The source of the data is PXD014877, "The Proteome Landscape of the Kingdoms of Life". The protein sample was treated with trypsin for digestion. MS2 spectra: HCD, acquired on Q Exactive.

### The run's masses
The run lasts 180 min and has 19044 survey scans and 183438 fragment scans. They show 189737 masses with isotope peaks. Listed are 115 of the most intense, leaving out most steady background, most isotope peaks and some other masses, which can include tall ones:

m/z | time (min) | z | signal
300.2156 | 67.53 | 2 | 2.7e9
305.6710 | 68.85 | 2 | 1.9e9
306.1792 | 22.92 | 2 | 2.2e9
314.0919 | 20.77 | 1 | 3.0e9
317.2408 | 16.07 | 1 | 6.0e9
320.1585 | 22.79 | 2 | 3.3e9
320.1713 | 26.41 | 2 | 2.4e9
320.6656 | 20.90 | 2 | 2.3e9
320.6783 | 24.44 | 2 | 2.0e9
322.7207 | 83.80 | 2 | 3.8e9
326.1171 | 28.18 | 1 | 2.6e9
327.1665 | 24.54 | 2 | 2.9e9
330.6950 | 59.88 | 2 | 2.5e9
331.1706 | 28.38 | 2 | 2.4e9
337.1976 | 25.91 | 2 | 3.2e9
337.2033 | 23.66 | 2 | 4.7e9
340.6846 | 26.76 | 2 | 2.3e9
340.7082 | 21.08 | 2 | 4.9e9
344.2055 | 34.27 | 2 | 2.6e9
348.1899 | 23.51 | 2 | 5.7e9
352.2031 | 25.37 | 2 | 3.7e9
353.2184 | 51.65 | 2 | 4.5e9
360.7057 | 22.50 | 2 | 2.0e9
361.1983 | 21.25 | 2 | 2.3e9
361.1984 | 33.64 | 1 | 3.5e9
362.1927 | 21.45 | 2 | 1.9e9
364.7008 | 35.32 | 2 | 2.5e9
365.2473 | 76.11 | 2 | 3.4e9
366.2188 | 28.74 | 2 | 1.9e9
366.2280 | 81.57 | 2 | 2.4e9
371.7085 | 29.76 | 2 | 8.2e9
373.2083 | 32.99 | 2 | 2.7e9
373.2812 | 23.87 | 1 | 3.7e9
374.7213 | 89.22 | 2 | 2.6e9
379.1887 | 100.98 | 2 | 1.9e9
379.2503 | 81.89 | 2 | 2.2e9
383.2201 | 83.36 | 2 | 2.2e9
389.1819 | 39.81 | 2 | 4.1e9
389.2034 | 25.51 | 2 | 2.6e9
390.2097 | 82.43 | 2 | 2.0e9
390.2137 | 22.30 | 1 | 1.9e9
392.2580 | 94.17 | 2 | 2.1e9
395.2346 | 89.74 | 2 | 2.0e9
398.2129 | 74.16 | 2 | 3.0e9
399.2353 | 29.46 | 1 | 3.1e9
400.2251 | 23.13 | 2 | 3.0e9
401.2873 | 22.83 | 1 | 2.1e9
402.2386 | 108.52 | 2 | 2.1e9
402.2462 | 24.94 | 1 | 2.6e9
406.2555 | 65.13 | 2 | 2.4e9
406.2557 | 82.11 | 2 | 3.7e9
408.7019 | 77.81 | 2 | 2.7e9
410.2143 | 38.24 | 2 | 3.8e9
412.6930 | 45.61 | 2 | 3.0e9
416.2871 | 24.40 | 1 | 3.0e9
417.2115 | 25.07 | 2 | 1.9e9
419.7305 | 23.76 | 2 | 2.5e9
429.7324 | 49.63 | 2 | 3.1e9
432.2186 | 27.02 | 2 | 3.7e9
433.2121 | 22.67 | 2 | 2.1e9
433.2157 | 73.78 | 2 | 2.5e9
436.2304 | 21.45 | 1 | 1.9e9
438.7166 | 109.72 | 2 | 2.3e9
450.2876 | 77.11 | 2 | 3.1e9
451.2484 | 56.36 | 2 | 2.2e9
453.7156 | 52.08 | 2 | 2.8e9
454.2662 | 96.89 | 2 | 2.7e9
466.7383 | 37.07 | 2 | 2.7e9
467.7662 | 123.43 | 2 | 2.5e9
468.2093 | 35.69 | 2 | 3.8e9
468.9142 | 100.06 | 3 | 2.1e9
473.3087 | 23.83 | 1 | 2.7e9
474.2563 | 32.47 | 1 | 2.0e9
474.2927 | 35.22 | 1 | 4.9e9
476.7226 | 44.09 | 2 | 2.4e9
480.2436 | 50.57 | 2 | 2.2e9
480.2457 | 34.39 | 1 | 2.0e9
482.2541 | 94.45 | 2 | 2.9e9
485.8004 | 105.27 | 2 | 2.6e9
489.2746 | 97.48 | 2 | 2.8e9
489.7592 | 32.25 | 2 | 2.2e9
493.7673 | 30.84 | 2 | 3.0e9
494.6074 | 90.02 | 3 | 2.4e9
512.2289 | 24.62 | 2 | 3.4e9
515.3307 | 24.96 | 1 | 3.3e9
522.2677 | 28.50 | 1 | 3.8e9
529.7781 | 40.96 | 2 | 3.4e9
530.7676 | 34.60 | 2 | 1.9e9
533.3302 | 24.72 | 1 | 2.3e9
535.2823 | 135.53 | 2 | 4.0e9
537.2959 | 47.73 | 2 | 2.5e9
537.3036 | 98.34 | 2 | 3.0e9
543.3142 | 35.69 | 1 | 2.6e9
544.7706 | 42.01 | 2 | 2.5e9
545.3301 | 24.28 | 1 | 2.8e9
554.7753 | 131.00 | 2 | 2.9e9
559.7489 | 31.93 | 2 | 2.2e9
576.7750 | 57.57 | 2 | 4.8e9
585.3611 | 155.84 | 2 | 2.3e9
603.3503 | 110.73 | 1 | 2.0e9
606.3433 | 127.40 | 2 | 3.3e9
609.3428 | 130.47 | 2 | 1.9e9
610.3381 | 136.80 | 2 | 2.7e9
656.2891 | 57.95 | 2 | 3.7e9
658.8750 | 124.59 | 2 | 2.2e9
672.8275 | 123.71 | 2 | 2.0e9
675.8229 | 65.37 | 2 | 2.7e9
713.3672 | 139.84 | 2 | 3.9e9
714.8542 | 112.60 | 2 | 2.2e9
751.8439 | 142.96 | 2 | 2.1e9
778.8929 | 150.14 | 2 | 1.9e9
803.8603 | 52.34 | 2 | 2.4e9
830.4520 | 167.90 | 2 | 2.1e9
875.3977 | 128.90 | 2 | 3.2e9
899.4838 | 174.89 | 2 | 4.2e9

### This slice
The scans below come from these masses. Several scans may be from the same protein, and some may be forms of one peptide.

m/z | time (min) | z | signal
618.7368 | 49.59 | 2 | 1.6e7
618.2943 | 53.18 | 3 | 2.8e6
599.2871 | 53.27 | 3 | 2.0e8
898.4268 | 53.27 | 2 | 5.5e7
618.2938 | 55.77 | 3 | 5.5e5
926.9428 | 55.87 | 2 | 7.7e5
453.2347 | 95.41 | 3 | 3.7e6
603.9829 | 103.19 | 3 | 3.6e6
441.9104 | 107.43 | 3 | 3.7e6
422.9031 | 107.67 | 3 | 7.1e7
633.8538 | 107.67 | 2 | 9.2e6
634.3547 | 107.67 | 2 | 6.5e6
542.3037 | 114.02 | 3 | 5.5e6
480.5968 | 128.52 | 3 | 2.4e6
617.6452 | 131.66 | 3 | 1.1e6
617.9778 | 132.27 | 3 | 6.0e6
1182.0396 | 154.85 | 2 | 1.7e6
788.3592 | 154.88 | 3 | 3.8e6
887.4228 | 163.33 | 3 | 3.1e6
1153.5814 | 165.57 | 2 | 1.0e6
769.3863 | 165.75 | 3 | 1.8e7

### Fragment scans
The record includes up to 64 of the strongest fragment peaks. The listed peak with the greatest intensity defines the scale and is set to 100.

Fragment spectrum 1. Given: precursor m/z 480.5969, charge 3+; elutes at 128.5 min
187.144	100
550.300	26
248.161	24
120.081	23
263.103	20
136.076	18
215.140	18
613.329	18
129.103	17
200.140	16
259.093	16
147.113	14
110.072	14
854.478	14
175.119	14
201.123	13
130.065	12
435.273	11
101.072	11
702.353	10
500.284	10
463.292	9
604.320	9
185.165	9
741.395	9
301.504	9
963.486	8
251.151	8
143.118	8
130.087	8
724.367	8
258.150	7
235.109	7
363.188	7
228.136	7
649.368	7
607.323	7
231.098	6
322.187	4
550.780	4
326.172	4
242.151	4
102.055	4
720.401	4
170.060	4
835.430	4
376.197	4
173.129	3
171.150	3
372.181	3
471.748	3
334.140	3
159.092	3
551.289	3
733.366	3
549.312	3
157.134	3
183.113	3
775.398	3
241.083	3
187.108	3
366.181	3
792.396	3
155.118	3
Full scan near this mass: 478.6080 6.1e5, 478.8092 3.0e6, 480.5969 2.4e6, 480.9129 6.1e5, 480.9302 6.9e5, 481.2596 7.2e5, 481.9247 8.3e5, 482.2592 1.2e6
Marked peaks:
101.072  imm(Q)
102.055  imm(E)
110.072  imm(H)
129.103  y(1)-H2O
130.087  y(1)-NH3
147.113  y(1)
187.144  a(2)
215.140  b(2)
248.161  y(2)
326.172  b(3)-H2O
363.188  y(3)
604.320  y(10)-H2O++
613.329  y(5)
724.367  y(6)-NH3
741.395  y(6)
854.478  y(7)
Best candidate: TIEEIIQHIDTK (prob. 0.99)
Source protein: Flap endonuclease 1 (FEN1, Q5ZLN4)
Likely also present: NLLHQDAVDLFR [z=3] - y(1) 175.119, b(2) 228.136, y(2) 322.187, y(3) 435.273, y(4) 550.300, y(5) 649.368, y(6) 720.401, b(7) 792.396, y(7) 835.430, y(8) 963.486

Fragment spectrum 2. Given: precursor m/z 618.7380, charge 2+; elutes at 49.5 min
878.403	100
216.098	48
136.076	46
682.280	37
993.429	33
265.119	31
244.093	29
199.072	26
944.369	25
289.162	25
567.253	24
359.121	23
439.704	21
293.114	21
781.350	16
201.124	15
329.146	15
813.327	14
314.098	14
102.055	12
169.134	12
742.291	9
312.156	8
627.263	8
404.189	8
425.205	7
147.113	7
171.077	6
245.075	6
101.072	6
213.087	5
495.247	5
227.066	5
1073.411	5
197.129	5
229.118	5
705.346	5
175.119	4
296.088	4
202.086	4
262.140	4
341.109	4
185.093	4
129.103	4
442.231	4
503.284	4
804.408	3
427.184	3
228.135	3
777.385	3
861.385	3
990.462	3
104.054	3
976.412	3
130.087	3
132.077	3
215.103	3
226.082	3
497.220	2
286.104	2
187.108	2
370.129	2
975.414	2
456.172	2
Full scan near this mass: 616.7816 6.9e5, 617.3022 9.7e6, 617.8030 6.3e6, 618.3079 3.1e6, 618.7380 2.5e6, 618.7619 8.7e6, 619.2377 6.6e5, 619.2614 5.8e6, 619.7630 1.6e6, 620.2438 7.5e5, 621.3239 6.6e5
Marked peaks:
102.055  imm(E)
104.054  imm(M)
129.103  y(1)-H2O
130.087  y(1)-NH3
136.076  imm(Y)
147.113  y(1)
262.140  y(2)
265.119  a(2)
293.114  b(2)
425.205  y(3)
627.263  y(5)
742.291  y(6)
813.327  y(7)
944.369  y(8)
1073.411  y(9)
Best candidate: YEMADSDYDK (prob. 0.99)
Source protein: Tubulin folding cofactor B (TBCB, A0A8V0Y1J5)

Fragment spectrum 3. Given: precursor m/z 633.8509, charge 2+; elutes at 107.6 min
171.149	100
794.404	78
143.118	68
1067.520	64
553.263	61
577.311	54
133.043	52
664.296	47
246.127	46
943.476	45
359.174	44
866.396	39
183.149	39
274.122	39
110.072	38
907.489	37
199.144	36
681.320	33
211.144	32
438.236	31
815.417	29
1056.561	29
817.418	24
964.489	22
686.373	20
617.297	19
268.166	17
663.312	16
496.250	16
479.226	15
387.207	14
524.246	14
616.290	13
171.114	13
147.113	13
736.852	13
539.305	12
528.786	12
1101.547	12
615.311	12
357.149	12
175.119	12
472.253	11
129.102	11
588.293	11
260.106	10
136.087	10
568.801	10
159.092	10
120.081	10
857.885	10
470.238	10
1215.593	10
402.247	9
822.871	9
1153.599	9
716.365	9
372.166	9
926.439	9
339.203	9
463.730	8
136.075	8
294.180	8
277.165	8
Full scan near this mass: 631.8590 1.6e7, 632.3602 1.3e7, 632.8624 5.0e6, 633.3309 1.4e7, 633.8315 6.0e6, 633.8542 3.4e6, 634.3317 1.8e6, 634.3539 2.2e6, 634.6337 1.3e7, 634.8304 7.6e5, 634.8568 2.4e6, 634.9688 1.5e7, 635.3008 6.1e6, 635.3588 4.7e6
Marked peaks:
110.072  imm(H)
120.081  imm(F)
175.119  y(1)
183.149  a(2)
211.144  b(2)
339.203  internal-PIQ
402.247  y(3)
463.730  y(7)-NH3++
528.786  y(8)++
539.305  y(4)
568.801  y(9)-NH3++
577.311  y(9)++
615.311  internal-PIQEF
686.373  y(5)
815.417  y(6)
943.476  y(7)
1056.561  y(8)
Best candidate: LPIQEFHLNR (prob. 0.99)
Source protein: Flap endonuclease 1 (FEN1, Q5ZLN4)
Likely also present: GISGDWANHFTVAQNER [z=3] - b(2) 171.114, y(5) 617.297, y(6) 716.365, y(7) 817.418, y(8) 964.489, y(9) 1101.547, y(10) 1215.593

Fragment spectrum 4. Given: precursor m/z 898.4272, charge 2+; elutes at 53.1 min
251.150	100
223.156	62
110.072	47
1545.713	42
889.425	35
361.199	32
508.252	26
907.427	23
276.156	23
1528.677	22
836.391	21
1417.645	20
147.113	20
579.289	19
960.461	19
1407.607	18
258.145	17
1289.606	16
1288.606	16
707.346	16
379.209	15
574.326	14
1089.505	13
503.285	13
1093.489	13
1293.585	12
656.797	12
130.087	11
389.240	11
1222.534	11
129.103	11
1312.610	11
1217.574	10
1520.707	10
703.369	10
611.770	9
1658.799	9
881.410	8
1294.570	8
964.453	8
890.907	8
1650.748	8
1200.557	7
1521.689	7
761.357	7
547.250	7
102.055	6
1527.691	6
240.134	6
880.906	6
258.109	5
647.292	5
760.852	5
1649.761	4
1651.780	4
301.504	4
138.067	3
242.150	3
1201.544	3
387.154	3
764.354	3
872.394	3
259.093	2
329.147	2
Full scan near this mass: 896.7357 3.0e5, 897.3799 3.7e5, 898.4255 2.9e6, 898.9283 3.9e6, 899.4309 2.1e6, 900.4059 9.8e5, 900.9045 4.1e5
Marked peaks:
102.055  imm(E)
110.072  imm(H)
129.103  y(1)-H2O
130.087  y(1)-NH3
147.113  y(1)
223.156  a(2)
242.150  internal-LQ
251.150  b(2)
258.109  internal-QE
258.145  y(2)-H2O
259.093  internal-EE
276.156  y(2)
329.147  internal-QEA
361.199  b(3)-H2O
379.209  b(3)
387.154  internal-EAGE
389.240  y(3)
503.285  y(4)
508.252  b(4)
547.250  b(10)++
574.326  y(5)
579.289  b(5)
611.770  b(11)++
647.292  b(12)++
703.369  y(6)
707.346  b(6)
760.852  b(14)++
761.357  b(14)++ iso1
764.354  y(14)-H2O++
836.391  b(7)
872.394  y(8)-NH3
889.425  y(8)
907.427  b(8)
960.461  y(9)
964.453  b(9)
1089.505  y(10)
1093.489  b(10)
1200.557  y(11)-NH3
1217.574  y(11)
1222.534  b(11)
1288.606  y(12)
1289.606  y(12) iso1
1293.585  b(12)
1407.607  b(13)
1417.645  y(13)
1520.707  b(14)
1527.691  y(14)-H2O
1528.677  y(14)-NH3
1545.713  y(14)
1649.761  b(15)
1658.799  y(15)
Best candidate: HLQEAQEAGEEANIEK (prob. 0.99)
Source protein: Flap endonuclease 1 (FEN1, Q5ZLN4)

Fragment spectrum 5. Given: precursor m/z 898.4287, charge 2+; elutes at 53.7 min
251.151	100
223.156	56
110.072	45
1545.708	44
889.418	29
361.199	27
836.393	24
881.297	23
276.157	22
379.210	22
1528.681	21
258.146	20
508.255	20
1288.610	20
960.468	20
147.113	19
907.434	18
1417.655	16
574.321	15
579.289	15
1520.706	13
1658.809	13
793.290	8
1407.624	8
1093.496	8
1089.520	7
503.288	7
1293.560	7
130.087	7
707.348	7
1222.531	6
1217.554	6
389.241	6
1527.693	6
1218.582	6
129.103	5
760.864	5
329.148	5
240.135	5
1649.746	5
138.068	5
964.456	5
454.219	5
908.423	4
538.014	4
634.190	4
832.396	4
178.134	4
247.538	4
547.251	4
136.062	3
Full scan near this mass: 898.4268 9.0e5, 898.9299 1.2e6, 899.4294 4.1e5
The same precursor as scan 4. Shared peaks include that scan's y(8), y(9), y(10), y(11), y(12), y(13), y(14) and y(15).
Marked peaks:
110.072  imm(H)
129.103  y(1)-H2O
130.087  y(1)-NH3
147.113  y(1)
223.156  a(2)
251.151  b(2)
258.146  y(2)-H2O
276.157  y(2)
329.148  internal-QEA
361.199  b(3)-H2O
379.210  b(3)
389.241  y(3)
454.219  b(8)++
503.288  y(4)
508.255  b(4)
547.251  b(10)++
574.321  y(5)
579.289  b(5)
707.348  b(6)
760.864  b(14)++
832.396  y(7)
836.393  b(7)
889.418  y(8)
907.434  b(8)
960.468  y(9)
964.456  b(9)
1089.520  y(10)
1093.496  b(10)
1217.554  y(11)
1222.531  b(11)
1288.610  y(12)
1293.560  b(12)
1407.624  b(13)
1417.655  y(13)
1520.706  b(14)
1527.693  y(14)-H2O
1528.681  y(14)-NH3
1545.708  y(14)
1649.746  b(15)
1658.809  y(15)
Best candidate: HLQEAQEAGEEANIEK (prob. 0.99)
Source protein: Flap endonuclease 1 (FEN1, Q5ZLN4)

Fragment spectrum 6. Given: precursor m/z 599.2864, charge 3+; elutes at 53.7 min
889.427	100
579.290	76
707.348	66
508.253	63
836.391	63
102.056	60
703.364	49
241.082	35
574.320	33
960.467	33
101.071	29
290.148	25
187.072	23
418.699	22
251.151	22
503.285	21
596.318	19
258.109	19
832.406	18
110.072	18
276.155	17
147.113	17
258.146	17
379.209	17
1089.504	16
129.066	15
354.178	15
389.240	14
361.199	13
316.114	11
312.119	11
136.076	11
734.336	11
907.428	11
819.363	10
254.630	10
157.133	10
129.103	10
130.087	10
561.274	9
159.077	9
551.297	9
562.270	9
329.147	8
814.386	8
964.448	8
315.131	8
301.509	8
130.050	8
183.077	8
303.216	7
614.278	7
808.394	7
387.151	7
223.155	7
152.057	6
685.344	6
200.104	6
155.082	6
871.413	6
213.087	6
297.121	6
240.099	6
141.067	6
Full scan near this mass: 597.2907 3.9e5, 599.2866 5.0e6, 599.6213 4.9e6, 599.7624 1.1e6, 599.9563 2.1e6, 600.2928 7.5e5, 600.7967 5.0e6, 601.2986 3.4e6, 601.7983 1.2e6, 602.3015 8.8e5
Same neutral mass as scan 4, in a different charge state. Recurring here: scan 4's y(2), y(3), y(4), y(5), y(6), y(8), y(9) and y(10).
Marked peaks:
101.071  imm(Q)
102.056  imm(E)
110.072  imm(H)
129.066  internal-AG
129.103  y(1)-H2O
130.087  y(1)-NH3
147.113  y(1)
159.077  internal-GE-CO
187.072  internal-GE
200.104  internal-AQ
223.155  a(2)
240.099  internal-QE-H2O
251.151  b(2)
254.630  b(4)++
258.109  internal-QE
258.146  y(2)-H2O
276.155  y(2)
290.148  b(5)++
297.121  internal-EAN-H2O
315.131  internal-EAN
316.114  internal-GEE
329.147  internal-QEA
354.178  b(6)++
361.199  b(3)-H2O
379.209  b(3)
387.151  internal-EAGE
389.240  y(3)
418.699  b(7)++
503.285  y(4)
508.253  b(4)
551.297  a(5)
561.274  b(5)-H2O
574.320  y(5)
579.290  b(5)
703.364  y(6)
707.348  b(6)
808.394  a(7)
819.363  b(7)-NH3
832.406  y(7)
836.391  b(7)
871.413  y(8)-H2O
889.427  y(8)
907.428  b(8)
960.467  y(9)
964.448  b(9)
1089.504  y(10)
Best candidate: HLQEAQEAGEEANIEK (prob. 0.99)
Source protein: Flap endonuclease 1 (FEN1, Q5ZLN4)

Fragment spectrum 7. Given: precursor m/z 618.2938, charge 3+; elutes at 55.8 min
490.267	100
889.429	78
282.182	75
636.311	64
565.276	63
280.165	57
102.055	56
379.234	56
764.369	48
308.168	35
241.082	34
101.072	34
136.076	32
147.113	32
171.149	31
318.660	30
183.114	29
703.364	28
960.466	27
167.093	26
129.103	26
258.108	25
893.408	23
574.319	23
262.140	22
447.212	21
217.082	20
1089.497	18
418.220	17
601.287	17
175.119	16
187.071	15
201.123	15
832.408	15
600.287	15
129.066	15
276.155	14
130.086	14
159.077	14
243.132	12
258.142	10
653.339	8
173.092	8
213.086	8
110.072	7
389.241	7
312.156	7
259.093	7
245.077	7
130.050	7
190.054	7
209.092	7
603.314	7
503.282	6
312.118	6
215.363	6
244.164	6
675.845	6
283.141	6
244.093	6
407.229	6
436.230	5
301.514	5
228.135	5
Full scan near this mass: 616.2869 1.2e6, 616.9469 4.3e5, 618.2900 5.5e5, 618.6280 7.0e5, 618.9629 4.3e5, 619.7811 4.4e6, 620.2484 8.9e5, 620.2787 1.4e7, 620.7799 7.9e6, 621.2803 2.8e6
Marked peaks:
101.072  imm(Q)
102.055  imm(E)
110.072  imm(H)
129.066  internal-AG
129.103  y(1)-H2O
130.086  y(1)-NH3
147.113  y(1)
159.077  internal-GE-CO
167.093  a(1)
187.071  internal-GE
228.135  internal-NI
241.082  internal-EE-H2O
243.132  internal-IE
258.108  internal-QE
258.142  y(2)-H2O
259.093  internal-EE
276.155  y(2)
283.141  b(4)++
318.660  b(5)++
389.241  y(3)
418.220  b(3)-H2O
436.230  b(3)
447.212  b(7)++
503.282  y(4)
565.276  b(4)
574.319  y(5)
600.287  y(11)-H2O++
636.311  b(5)
703.364  y(6)
764.369  b(6)
832.408  y(7)
889.429  y(8)
893.408  b(7)
960.466  y(9)
1089.497  y(10)
Best candidate: H[Carbamidomethyl]LQEAQEAGEEANIEK (prob. 0.40) or [Carbamidomethyl]-HLQEAQEAGEEANIEK (prob. 0.30)
Source protein: Flap endonuclease 1 (FEN1, Q5ZLN4), if the peptide is right

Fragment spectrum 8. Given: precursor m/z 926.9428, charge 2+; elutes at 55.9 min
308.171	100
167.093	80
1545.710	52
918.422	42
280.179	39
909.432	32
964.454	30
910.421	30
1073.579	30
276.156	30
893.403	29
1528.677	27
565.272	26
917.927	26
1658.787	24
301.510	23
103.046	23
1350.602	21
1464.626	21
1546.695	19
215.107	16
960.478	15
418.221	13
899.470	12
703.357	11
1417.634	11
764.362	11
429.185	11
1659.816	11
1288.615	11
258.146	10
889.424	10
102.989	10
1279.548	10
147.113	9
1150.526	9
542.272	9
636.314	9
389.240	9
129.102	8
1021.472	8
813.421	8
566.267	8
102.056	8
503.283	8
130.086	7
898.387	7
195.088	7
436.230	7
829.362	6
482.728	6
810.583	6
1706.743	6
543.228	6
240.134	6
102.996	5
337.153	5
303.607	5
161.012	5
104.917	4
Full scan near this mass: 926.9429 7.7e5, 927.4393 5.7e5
Against scan 5, the neutral mass is about 57.03 Da heavier. Recurring here: that scan's y(3), y(4), y(8), y(9), y(12), y(13), y(14) and y(15). Shifted by that mass: scan 5's b(2) to 308.171, b(3) to 436.230, b(4) to 565.272, b(5) to 636.314, b(6) to 764.362.
Marked peaks:
102.056  imm(E)
129.102  y(1)-H2O
130.086  y(1)-NH3
147.113  y(1)
167.093  a(1)
258.146  y(2)-H2O
276.156  y(2)
280.179  a(2)
308.171  b(2)
389.240  y(3)
418.221  b(3)-H2O
436.230  b(3)
482.728  b(8)++
503.283  y(4)
565.272  b(4)
636.314  b(5)
703.357  y(6)
764.362  b(6)
889.424  y(8)
893.403  b(7)
917.927  precursor-H2O++
918.422  precursor-NH3++
960.478  y(9)
964.454  b(8)
1021.472  b(9)
1150.526  b(10)
1279.548  b(11)
1288.615  y(12)
1350.602  b(12)
1417.634  y(13)
1464.626  b(13)
1528.677  y(14)-NH3
1545.710  y(14)
1658.787  y(15)
1706.743  b(15)
Best candidate: H[Carbamidomethyl]LQEAQEAGEEANIEK (prob. 0.90)
Source protein: Flap endonuclease 1 (FEN1, Q5ZLN4)

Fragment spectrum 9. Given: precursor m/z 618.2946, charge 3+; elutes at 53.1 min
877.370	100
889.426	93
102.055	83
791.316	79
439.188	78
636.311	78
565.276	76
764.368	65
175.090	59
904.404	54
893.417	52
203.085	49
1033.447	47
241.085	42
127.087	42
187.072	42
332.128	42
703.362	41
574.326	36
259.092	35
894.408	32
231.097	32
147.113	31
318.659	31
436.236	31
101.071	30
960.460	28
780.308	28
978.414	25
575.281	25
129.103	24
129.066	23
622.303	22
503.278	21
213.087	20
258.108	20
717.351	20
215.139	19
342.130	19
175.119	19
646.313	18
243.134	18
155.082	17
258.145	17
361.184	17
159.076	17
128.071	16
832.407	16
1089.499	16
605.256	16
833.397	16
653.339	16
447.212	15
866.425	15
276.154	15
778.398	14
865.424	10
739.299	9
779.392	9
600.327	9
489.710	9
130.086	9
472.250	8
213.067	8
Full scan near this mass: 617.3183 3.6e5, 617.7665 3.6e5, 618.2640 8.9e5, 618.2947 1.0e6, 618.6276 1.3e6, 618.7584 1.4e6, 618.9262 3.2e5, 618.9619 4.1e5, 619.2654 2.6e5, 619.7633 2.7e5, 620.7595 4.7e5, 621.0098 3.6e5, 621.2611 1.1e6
Marked peaks:
101.071  imm(Q)
102.055  imm(E)
129.103  y(1)-H2O
130.086  y(1)-NH3
147.113  y(1)
258.108  internal-EAG
258.145  y(2)-H2O
276.154  y(2)
318.659  b(5)++
436.236  b(3)
447.212  b(7)++
503.278  y(4)
565.276  b(4)
574.326  y(5)
636.311  b(5)
703.362  y(6)
764.368  b(6)
832.407  y(7)
889.426  y(8)
893.417  b(7)
960.460  y(9)
1089.499  y(10)
Best candidate: H[Carbamidomethyl]LQEAQEAGEEANIEK (prob. 0.40) or [Carbamidomethyl]-HLQEAQEAGEEANIEK (prob. 0.30)
Source protein: Flap endonuclease 1 (FEN1, Q5ZLN4), if the peptide is right

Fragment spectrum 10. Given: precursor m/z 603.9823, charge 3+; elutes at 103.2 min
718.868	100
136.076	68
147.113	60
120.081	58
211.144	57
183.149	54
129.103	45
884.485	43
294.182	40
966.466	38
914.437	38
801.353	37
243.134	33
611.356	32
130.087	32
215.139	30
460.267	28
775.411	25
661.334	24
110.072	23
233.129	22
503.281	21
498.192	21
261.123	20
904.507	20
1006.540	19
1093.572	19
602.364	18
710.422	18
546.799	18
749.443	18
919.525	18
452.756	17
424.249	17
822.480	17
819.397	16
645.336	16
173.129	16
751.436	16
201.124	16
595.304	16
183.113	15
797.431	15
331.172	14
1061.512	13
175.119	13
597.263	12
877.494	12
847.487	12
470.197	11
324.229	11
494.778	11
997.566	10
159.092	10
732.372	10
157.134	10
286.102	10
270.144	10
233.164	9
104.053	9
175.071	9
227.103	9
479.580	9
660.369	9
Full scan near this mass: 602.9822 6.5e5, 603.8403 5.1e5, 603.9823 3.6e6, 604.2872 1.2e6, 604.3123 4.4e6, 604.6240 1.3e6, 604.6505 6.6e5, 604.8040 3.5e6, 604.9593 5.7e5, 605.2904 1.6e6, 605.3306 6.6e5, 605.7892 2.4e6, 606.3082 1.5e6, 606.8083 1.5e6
Marked peaks:
110.072  imm(H)
129.103  y(1)-H2O
130.087  y(1)-NH3
136.076  imm(Y)
147.113  y(1)
159.092  imm(W)
233.129  a(2)
261.123  b(2)
479.580  y(11)+++
660.369  y(5)
661.334  y(10)-H2O++
718.868  y(11)++
775.411  y(12)++
797.431  y(6)
Best candidate: YPLPENWLHK[Carbamidomethyl]EAQK (prob. 0.35)
Source protein: Flap endonuclease 1 (FEN1, Q5ZLN4), if the peptide is right

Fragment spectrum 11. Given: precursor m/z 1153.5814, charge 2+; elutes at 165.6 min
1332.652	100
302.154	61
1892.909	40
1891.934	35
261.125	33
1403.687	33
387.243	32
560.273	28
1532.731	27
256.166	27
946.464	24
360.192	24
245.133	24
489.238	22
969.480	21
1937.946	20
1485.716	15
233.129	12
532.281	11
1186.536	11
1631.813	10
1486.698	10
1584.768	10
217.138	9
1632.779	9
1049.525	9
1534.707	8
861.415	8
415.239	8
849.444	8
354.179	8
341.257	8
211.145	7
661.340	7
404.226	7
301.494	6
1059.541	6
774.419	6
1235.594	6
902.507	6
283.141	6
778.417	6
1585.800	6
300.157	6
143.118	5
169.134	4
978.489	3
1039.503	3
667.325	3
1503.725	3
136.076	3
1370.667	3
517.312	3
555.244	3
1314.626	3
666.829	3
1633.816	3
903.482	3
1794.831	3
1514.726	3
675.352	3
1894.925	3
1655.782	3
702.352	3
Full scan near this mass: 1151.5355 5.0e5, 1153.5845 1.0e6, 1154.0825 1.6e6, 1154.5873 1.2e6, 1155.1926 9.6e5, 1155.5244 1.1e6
Marked peaks:
136.076  imm(Y)
211.145  internal-IP
217.138  a(2)
233.129  internal-PY-CO
245.133  b(2)
261.125  internal-PY
300.157  internal-VEA
302.154  b(3)
341.257  y(3)-H2O
360.192  internal-PYV
387.243  a(4)
415.239  b(4)
489.238  internal-PYVE
555.244  internal-PGEAEA
560.273  internal-PYVEA
666.829  y(13)++
667.325  y(13)++ iso1
675.352  b(6)
702.352  y(14)++
774.419  b(7)
778.417  y(7)
849.444  y(8)
903.482  b(8)
946.464  y(18)++
978.489  y(9)
1049.525  y(10)
1235.594  y(12)
1314.626  y(13)-H2O
1332.652  y(13)
1403.687  y(14)
1514.726  y(15)-H2O
1532.731  y(15)
1631.813  y(16)
1794.831  y(17)
1891.934  y(18)
Best candidate: LMGIPYVEAPGEAEASC[Carbamidomethyl]ATLVK (prob. 0.90)
Source protein: Flap endonuclease 1 (FEN1, Q5ZLN4)

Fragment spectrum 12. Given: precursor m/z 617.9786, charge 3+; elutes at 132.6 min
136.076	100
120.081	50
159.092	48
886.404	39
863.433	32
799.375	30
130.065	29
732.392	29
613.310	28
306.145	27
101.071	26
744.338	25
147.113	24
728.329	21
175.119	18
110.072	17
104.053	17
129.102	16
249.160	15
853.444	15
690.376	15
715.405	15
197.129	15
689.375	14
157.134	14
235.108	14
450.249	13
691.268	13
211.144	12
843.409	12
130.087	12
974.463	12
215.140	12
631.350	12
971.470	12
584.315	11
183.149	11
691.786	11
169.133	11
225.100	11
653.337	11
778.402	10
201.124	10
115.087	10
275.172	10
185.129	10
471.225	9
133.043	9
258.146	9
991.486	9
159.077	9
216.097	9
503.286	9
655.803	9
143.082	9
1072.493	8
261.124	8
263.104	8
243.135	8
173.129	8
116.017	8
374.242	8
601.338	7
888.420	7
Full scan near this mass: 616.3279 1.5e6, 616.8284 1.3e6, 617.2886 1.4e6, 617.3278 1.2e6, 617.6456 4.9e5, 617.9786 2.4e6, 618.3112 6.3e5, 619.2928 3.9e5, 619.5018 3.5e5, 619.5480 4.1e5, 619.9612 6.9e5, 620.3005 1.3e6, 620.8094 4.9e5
Marked peaks:
101.071  imm(Q)
104.053  imm(M)
129.102  y(1)-H2O
130.087  y(1)-NH3
133.043  imm(C(cam))
147.113  y(1)
183.149  a(2)
211.144  b(2)
243.135  y(4)-H2O++
258.146  y(2)-NH3
275.172  y(2)
374.242  y(3)
503.286  y(4)
584.315  b(5)
715.405  y(6)-NH3
744.338  b(6)
843.409  b(7)
971.470  b(8)
Best candidate: LPLMEC[Carbamidomethyl]VQM[Oxidation]TKEVQK isolated at M+2 (prob. 0.95)
Source protein: ATP-dependent 6-phosphofructokinase, liver type (PFKL, A1A4J1, Bos taurus)

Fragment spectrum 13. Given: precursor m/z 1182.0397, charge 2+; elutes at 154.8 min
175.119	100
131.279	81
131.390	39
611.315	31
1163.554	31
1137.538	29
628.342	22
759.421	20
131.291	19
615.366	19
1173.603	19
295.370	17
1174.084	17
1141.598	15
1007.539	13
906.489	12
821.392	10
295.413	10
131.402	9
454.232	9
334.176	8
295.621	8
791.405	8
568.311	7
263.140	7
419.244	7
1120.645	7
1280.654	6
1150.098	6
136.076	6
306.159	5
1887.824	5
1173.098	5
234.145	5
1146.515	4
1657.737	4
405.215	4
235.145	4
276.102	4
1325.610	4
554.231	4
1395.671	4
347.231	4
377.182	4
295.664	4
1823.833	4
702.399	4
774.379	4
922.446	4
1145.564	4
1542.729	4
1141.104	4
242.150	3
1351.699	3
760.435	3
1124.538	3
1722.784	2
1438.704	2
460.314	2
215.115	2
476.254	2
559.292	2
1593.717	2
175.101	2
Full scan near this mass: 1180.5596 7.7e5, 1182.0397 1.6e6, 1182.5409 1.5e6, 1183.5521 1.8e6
Marked peaks:
136.076  imm(Y)
175.119  y(1)
235.145  a(2)
263.140  b(2)
306.159  y(2)
334.176  b(3)
377.182  internal-YAAA
405.215  b(4)
419.244  y(3)
476.254  b(5)
559.292  b(6)-H2O
615.366  y(5)
702.399  y(6)
759.421  y(7)
906.489  y(8)
1007.539  y(9)
1280.654  y(11)
1395.671  y(12)
1542.729  y(13)
1657.737  y(14)
1722.784  y(15)-CH4SO
1823.833  y(16)-CH4SO
1887.824  y(16)
Best candidate: VYAAATEDM[Oxidation]DC[Carbamidomethyl]LTFGSPVLMR (prob. 0.99)
Source protein: Flap endonuclease 1 (FEN1, Q5ZLN4)

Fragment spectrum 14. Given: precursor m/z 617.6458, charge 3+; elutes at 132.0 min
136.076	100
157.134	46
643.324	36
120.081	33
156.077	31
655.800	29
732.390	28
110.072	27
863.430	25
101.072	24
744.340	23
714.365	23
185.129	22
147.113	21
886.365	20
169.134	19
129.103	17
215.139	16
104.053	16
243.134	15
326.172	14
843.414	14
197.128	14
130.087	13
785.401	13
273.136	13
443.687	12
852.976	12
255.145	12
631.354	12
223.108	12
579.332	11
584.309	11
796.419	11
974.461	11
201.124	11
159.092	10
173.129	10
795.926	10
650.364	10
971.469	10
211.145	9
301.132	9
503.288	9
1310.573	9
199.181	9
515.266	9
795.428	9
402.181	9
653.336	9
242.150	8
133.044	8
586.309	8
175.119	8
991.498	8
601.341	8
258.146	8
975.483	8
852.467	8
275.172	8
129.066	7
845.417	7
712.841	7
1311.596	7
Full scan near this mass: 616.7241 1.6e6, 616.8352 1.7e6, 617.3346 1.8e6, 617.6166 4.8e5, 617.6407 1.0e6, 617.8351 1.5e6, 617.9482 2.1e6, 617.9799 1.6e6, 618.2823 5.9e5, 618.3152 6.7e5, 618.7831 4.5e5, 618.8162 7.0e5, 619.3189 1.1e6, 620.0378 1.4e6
Marked peaks:
101.072  imm(Q)
104.053  imm(M)
129.103  y(1)-H2O
130.087  y(1)-NH3
133.044  imm(C(cam))
147.113  y(1)
211.145  b(2)
258.146  y(2)-NH3
275.172  y(2)
503.288  y(4)
584.309  b(5)
744.340  b(6)
843.414  b(7)
971.469  b(8)
Best candidate: LPLMEC[Carbamidomethyl]VQM[Oxidation]TKEVQK isolated at M+1 (prob. 0.90)
Source protein: ATP-dependent 6-phosphofructokinase, liver type (PFKL, A1A4J1, Bos taurus)

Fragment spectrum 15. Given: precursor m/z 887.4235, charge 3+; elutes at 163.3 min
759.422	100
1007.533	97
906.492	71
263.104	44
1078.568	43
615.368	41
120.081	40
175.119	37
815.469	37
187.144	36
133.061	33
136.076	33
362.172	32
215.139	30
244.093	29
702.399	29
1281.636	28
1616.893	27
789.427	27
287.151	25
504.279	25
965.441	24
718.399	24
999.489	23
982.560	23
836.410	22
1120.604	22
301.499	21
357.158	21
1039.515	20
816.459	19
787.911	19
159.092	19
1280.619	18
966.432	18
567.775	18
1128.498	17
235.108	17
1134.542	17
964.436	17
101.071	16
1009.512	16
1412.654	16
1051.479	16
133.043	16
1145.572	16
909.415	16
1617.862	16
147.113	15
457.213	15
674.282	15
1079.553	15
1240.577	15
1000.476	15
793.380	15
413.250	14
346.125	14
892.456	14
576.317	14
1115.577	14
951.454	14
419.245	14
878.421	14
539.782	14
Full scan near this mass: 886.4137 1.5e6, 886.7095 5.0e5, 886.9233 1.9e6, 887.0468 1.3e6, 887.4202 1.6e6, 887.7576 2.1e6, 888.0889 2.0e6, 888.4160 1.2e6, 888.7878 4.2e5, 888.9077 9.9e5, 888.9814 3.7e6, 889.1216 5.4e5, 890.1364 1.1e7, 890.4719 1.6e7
Compared with scan 13, the neutral mass is about 297.18 Da heavier. Shared peaks include that scan's y(1), y(3), y(5), y(6), y(7), y(8) and y(9).
Marked peaks:
101.071  a(2)
120.081  imm(F)
133.043  imm(C(cam))
136.076  imm(Y)
175.119  y(1)
346.125  internal-TED
413.250  b(4)
419.245  y(3)
504.279  y(9)++
567.775  b(11)++
576.317  b(5)
615.368  y(5)
702.399  y(6)
718.399  b(7)
759.422  y(7)
789.427  b(8)
906.492  y(8)
1007.533  y(9)
1120.604  y(10)
1134.542  b(11)
Best candidate: AGK[Carbamidomethyl]VYAAATEDMDC[Carbamidomethyl]LTFGSPVLMR (prob. 0.70)
Source protein: Flap endonuclease 1 (FEN1, Q5ZLN4), if the peptide is right

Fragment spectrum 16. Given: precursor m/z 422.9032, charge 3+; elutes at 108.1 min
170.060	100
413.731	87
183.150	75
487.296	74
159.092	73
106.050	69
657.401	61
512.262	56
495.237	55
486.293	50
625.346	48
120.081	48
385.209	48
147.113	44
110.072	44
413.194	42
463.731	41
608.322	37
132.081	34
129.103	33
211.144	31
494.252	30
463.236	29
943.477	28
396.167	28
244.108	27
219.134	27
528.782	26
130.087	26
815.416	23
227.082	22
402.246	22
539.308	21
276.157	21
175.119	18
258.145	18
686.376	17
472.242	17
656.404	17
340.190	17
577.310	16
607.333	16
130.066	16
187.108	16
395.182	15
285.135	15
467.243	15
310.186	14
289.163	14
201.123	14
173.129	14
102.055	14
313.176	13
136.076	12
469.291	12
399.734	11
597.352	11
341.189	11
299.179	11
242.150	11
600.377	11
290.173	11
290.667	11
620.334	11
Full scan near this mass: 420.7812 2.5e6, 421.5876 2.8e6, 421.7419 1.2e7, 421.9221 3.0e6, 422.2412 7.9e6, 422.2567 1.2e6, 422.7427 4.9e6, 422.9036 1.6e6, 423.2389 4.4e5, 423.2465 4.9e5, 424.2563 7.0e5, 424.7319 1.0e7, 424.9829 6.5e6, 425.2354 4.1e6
The same neutral mass as scan 3, at another charge and at about the same time. The peaks in common include that scan's y(1), y(3), y(4), y(5), y(6), y(7), y(8)++ and y(9)++.
Marked peaks:
102.055  imm(E)
110.072  imm(H)
120.081  imm(F)
175.119  y(1)
183.150  a(2)
211.144  b(2)
289.163  y(2)
385.209  y(9)+++
402.246  y(3)
463.236  y(7)-H2O++
463.731  y(7)-NH3++
472.242  y(7)++
512.262  internal-FHLN
528.782  y(8)++
539.308  y(4)
577.310  y(9)++
686.376  y(5)
815.416  y(6)
943.477  y(7)
Best candidate: LPIQEFHLNR (prob. 0.99)
Source protein: Flap endonuclease 1 (FEN1, Q5ZLN4)

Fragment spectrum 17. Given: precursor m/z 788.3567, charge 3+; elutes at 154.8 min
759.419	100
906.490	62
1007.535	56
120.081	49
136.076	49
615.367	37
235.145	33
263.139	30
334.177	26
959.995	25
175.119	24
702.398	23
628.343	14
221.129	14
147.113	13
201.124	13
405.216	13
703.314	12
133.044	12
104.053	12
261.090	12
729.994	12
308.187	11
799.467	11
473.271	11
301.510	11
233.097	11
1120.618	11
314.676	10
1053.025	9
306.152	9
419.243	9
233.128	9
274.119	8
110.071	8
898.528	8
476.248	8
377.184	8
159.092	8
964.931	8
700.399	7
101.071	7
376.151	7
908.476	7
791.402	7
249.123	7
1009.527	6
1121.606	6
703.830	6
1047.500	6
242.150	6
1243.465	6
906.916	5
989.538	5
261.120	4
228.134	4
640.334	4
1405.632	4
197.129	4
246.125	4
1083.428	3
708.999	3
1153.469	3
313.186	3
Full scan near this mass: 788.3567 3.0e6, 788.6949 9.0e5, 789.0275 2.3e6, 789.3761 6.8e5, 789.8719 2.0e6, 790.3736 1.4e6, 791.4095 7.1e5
Same neutral mass as scan 13, in a different charge state and at about the same time. The peaks in common include scan 13's b(5), y(1), y(3), y(5), y(6), y(7), y(8) and y(9).
Marked peaks:
104.053  imm(M)
120.081  imm(F)
133.044  imm(C(cam))
136.076  imm(Y)
175.119  y(1)
197.129  internal-PV
221.129  internal-TF-CO
235.145  a(2)
249.123  internal-TF
263.139  b(2)
308.187  y(5)++
334.177  b(3)
377.184  internal-YAAA
405.216  b(4)
419.243  y(3)
476.248  b(5)
615.367  y(5)
702.398  y(6)
759.419  y(7)
906.490  y(8)
1007.535  y(9)
1083.428  b(10)
1120.618  y(10)
1243.465  b(11)
Best candidate: VYAAATEDM[Oxidation]DC[Carbamidomethyl]LTFGSPVLMR (prob. 0.90)
Source protein: Flap endonuclease 1 (FEN1, Q5ZLN4)

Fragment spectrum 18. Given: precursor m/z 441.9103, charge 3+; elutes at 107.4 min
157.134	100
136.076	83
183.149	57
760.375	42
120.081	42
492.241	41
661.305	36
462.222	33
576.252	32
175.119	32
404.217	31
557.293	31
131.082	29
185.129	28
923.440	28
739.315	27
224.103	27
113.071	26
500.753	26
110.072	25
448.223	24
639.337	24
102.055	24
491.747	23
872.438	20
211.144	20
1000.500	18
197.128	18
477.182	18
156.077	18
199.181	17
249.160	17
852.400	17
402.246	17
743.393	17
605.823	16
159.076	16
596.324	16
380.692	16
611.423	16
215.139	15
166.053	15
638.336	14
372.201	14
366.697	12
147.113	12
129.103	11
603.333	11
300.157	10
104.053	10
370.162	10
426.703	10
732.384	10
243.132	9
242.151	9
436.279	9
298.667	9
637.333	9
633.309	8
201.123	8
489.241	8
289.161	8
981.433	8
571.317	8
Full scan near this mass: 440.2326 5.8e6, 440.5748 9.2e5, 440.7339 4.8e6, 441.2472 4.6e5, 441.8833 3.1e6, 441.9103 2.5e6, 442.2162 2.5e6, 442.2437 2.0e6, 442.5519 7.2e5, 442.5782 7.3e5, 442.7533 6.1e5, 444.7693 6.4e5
Against scan 16, the neutral mass is about 57.02 Da heavier. Recurring here: scan 16's b(2), y(1), y(2) and y(3). Moved by the same mass, divided by the ion's charge: scan 16's y(4) to 596.324, y(5) to 743.393, y(6) to 872.438, y(7) to 1000.500, y(7)++ to 500.753.
Marked peaks:
102.055  imm(E)
110.072  imm(H)
120.081  imm(F)
175.119  y(1)
183.149  a(2)
211.144  b(2)
289.161  y(2)
298.667  y(4)++
372.201  y(5)++
402.246  y(3)
404.217  y(9)+++
491.747  y(7)-H2O++
492.241  y(7)-NH3++
500.753  y(7)++
557.293  y(8)++
596.324  y(4)
605.823  y(9)++
743.393  y(5)
872.438  y(6)
1000.500  y(7)
Best candidate: LPIQEFH[Carbamidomethyl]LNR (prob. 0.90)
Source protein: Flap endonuclease 1 (FEN1, Q5ZLN4)

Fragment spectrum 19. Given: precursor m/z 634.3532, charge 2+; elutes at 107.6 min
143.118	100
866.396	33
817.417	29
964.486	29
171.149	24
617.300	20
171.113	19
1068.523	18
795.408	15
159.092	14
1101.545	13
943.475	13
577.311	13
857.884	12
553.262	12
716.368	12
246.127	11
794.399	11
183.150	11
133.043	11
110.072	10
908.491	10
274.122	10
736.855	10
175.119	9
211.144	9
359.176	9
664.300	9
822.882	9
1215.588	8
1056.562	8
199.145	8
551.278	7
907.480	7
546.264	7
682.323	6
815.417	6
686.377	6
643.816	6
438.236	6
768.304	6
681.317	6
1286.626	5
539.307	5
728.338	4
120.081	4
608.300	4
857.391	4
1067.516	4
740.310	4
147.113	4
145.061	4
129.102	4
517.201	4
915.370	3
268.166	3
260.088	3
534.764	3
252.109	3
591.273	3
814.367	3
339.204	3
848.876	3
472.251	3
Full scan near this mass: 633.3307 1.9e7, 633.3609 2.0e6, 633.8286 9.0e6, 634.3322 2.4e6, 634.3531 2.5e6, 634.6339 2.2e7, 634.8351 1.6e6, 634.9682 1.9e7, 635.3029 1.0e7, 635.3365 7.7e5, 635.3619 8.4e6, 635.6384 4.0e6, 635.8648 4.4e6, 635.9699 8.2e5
Marked peaks:
110.072  imm(H)
120.081  imm(F)
175.119  y(1)
183.150  a(2)
211.144  b(2)
539.307  y(4)
577.311  y(9)++
686.377  y(5)
815.417  y(6)
943.475  y(7)
1056.562  y(8)
Best candidate: LPIQEFHLNR isolated at M+1 (prob. 0.90)
Source protein: Flap endonuclease 1 (FEN1, Q5ZLN4)

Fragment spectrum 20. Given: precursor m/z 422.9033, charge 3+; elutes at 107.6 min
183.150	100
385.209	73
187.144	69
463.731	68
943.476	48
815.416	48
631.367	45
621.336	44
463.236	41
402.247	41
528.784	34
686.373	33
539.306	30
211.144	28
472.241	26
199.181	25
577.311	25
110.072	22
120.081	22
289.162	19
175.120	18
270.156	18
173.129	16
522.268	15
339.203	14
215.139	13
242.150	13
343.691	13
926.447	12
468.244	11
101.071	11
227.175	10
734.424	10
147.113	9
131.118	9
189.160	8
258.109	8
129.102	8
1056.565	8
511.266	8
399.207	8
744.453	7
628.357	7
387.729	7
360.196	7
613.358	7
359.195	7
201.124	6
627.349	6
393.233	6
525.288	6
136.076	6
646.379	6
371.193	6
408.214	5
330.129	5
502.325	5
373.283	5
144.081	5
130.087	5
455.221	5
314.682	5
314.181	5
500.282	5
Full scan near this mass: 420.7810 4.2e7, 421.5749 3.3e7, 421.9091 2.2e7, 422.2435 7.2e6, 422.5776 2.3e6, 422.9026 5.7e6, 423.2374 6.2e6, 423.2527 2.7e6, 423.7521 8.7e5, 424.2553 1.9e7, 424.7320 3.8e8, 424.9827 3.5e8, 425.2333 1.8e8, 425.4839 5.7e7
The same precursor as scan 16. The peaks in common include scan 16's y(4), y(5), y(6), y(7), y(7)++, y(8)++, y(9)++ and y(9)+++.
Marked peaks:
101.071  imm(Q)
110.072  imm(H)
120.081  imm(F)
175.120  y(1)
183.150  a(2)
211.144  b(2)
242.150  internal-IQ
258.109  internal-QE
270.156  y(4)++
289.162  y(2)
339.203  internal-PIQ
343.691  y(5)++
371.193  internal-IQE
385.209  y(9)+++
399.207  y(6)-H2O++
402.247  y(3)
408.214  y(6)++
463.236  y(7)-H2O++
463.731  y(7)-NH3++
468.244  internal-PIQE
472.241  y(7)++
528.784  y(8)++
539.306  y(4)
577.311  y(9)++
686.373  y(5)
815.416  y(6)
926.447  y(7)-NH3
943.476  y(7)
1056.565  y(8)
Best candidate: LPIQEFHLNR (prob. 0.99)
Source protein: Flap endonuclease 1 (FEN1, Q5ZLN4)

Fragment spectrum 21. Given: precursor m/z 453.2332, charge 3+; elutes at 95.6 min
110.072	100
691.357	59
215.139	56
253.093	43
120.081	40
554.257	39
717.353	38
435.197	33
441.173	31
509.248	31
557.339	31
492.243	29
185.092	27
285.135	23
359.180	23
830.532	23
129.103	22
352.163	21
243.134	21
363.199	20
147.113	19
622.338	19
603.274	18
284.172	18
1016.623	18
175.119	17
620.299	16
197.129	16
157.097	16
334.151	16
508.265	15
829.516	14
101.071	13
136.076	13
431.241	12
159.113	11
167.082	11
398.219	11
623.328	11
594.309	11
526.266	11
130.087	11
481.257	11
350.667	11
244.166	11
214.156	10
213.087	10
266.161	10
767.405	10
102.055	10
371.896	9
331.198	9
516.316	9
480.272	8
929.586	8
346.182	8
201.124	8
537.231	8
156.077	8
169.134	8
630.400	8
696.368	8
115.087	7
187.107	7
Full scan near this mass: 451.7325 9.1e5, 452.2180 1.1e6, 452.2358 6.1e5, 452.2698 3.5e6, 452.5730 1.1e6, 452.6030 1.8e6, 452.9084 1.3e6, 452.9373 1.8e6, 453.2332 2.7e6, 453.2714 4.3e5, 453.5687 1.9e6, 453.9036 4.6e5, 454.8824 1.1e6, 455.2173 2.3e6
Marked peaks:
110.072  imm(H)
120.081  imm(F)
129.103  y(1)-H2O
130.087  y(1)-NH3
136.076  imm(Y)
147.113  y(1)
266.161  y(2)-H2O
284.172  y(2)
346.182  y(5)++
431.241  y(3)
441.173  internal-PDNN
526.266  a(5)
537.231  b(5)-NH3
554.257  b(5)
594.309  y(4)
691.357  y(5)
Best candidate: IPDNNLPYFHK (prob. 0.99)
Source protein: Signal peptide peptidase-like 2B (SPPL2B, Q5F383)
Likely also present: QLFHLPQETSR [z=3] - y(1) 175.119, y(3) 363.199, y(4) 492.243, y(5) 620.299, y(6) 717.353

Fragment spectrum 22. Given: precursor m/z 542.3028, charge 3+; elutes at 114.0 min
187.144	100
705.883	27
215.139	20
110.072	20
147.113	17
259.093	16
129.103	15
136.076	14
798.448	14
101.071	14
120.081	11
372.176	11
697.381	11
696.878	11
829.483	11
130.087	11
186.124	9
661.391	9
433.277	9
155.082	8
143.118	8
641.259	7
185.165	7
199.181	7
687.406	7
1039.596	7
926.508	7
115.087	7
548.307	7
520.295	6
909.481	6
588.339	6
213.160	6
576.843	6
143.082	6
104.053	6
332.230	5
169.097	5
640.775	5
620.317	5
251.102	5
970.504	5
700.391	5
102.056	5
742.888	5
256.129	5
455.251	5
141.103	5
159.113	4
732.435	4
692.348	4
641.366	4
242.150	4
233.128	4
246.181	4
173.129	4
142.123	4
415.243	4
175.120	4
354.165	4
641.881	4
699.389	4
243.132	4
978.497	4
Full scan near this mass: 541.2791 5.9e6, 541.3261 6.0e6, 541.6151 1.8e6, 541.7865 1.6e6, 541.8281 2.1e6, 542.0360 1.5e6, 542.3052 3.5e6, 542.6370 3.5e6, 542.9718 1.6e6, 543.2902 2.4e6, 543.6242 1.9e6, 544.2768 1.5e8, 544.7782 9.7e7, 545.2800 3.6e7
Against scan 1, this peptide measures about 185.12 Da heavier. Shared peaks include scan 1's b(2) and y(1). Shifted by that mass: scan 1's y(2) to 433.277 (y(3) here), y(3) to 548.307 (y(4) here), y(5) to 798.448 (y(6) here), y(6) to 926.508 (y(7) here), y(7) to 1039.596 (y(8) here).
Marked peaks:
101.071  imm(Q)
102.056  imm(E)
110.072  imm(H)
129.103  y(1)-H2O
130.087  y(1)-NH3
147.113  y(1)
187.144  a(2)
215.139  b(2)
242.150  internal-IQ
243.132  internal-IE
259.093  internal-EE
332.230  y(2)
354.165  internal-IEE-H2O
372.176  internal-IEE
433.277  y(3)
520.295  y(8)++
548.307  y(4)
576.843  y(9)++
641.366  y(10)++
661.391  y(5)
696.878  y(11)-H2O++
697.381  y(11)-NH3++
699.389  b(6)
705.883  y(11)++
798.448  y(6)
909.481  y(7)-NH3
926.508  y(7)
1039.596  y(8)
Best candidate: TIEEIIQHIDTK[Carbamidomethyl]K (prob. 0.90)
Source protein: Flap endonuclease 1 (FEN1, Q5ZLN4)

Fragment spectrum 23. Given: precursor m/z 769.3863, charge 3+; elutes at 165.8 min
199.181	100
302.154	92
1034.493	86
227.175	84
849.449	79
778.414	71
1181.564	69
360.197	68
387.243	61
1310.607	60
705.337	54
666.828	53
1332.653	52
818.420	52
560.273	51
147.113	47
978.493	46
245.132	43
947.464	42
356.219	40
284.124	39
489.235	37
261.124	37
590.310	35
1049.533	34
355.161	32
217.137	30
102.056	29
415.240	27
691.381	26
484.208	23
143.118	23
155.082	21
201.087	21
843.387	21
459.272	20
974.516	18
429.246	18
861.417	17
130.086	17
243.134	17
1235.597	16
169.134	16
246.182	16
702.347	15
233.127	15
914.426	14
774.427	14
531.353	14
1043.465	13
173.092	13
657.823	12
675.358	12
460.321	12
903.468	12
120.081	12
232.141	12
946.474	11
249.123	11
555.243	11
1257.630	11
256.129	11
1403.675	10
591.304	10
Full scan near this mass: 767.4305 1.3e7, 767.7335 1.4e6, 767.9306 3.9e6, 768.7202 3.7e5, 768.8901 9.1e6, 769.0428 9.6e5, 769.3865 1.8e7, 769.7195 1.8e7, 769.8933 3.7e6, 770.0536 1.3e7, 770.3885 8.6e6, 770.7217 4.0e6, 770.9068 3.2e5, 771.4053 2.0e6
The same neutral mass as scan 11, in a different charge state and at about the same time. Recurring here: scan 11's y(9), y(10), y(12), y(13), y(13)++, y(14), y(14)++ and y(18)++.
Marked peaks:
102.056  imm(E)
130.086  y(1)-NH3
147.113  y(1)
217.137  a(2)
245.132  b(2)
246.182  y(2)
284.124  internal-PGE
302.154  b(3)
355.161  internal-EAPG
387.243  a(4)
415.240  b(4)
460.321  y(4)
484.208  internal-PGEAE
489.235  internal-PYVE
531.353  y(5)
555.243  internal-PGEAEA
560.273  internal-PYVEA
657.823  y(13)-H2O++
666.828  y(13)++
675.358  b(6)
691.381  y(6)
702.347  y(14)++
774.427  b(7)
778.414  y(7)
849.449  y(8)
903.468  b(8)
946.474  y(18)++
974.516  b(9)
978.493  y(9)
1049.533  y(10)
1235.597  y(12)
1257.630  b(12)
1332.653  y(13)
1403.675  y(14)
Best candidate: LMGIPYVEAPGEAEASC[Carbamidomethyl]ATLVK (prob. 0.99)
Source protein: Flap endonuclease 1 (FEN1, Q5ZLN4)

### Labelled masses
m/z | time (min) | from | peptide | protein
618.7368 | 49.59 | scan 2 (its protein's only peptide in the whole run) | YEMADSDYDK | TBCB (rests on one peptide)
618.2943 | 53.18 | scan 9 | H[Carbamidomethyl]LQEAQEAGEEANIEK (only a guess) | FEN1, if the peptide is right
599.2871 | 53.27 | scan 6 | HLQEAQEAGEEANIEK | FEN1
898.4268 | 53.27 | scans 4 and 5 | HLQEAQEAGEEANIEK | FEN1
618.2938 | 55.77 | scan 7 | H[Carbamidomethyl]LQEAQEAGEEANIEK (only a guess) | FEN1, if the peptide is right
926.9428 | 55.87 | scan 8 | H[Carbamidomethyl]LQEAQEAGEEANIEK | FEN1
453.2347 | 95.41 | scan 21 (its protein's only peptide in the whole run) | IPDNNLPYFHK | SPPL2B (rests on one peptide)
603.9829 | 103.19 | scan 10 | YPLPENWLHK[Carbamidomethyl]EAQK (only a guess) | FEN1, if the peptide is right
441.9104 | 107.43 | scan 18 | LPIQEFH[Carbamidomethyl]LNR | FEN1
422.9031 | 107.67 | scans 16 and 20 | LPIQEFHLNR | FEN1
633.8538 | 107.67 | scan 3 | LPIQEFHLNR | FEN1
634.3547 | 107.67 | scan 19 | LPIQEFHLNR isolated at M+1 | FEN1
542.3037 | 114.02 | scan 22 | TIEEIIQHIDTK[Carbamidomethyl]K | FEN1
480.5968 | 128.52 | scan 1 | TIEEIIQHIDTK | FEN1
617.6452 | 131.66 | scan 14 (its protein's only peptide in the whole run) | LPLMEC[Carbamidomethyl]VQM[Oxidation]TKEVQK isolated at M+1 | PFKL (rests on one peptide)
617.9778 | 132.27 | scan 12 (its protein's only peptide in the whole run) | LPLMEC[Carbamidomethyl]VQM[Oxidation]TKEVQK isolated at M+2 | PFKL (rests on one peptide)
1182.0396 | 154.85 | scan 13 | VYAAATEDM[Oxidation]DC[Carbamidomethyl]LTFGSPVLMR | FEN1
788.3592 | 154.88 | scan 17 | VYAAATEDM[Oxidation]DC[Carbamidomethyl]LTFGSPVLMR | FEN1
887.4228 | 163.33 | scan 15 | AGK[Carbamidomethyl]VYAAATEDMDC[Carbamidomethyl]LTFGSPVLMR (uncertain) | FEN1, if the peptide is right
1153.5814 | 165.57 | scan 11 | LMGIPYVEAPGEAEASC[Carbamidomethyl]ATLVK | FEN1
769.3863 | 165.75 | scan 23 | LMGIPYVEAPGEAEASC[Carbamidomethyl]ATLVK | FEN1

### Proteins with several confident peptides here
- Scans 1, 3, 4, 5, 6, 8, 11, 13, 16, 17, 18, 19, 20, 22 and 23: 6 peptides of Flap endonuclease 1 (FEN1, Q5ZLN4). These scans cover residues 110-125, 147-168, 172-192, 202-211 and 255-267 of its 381 residues. Scans 7, 9, 10 and 15 may belong here too.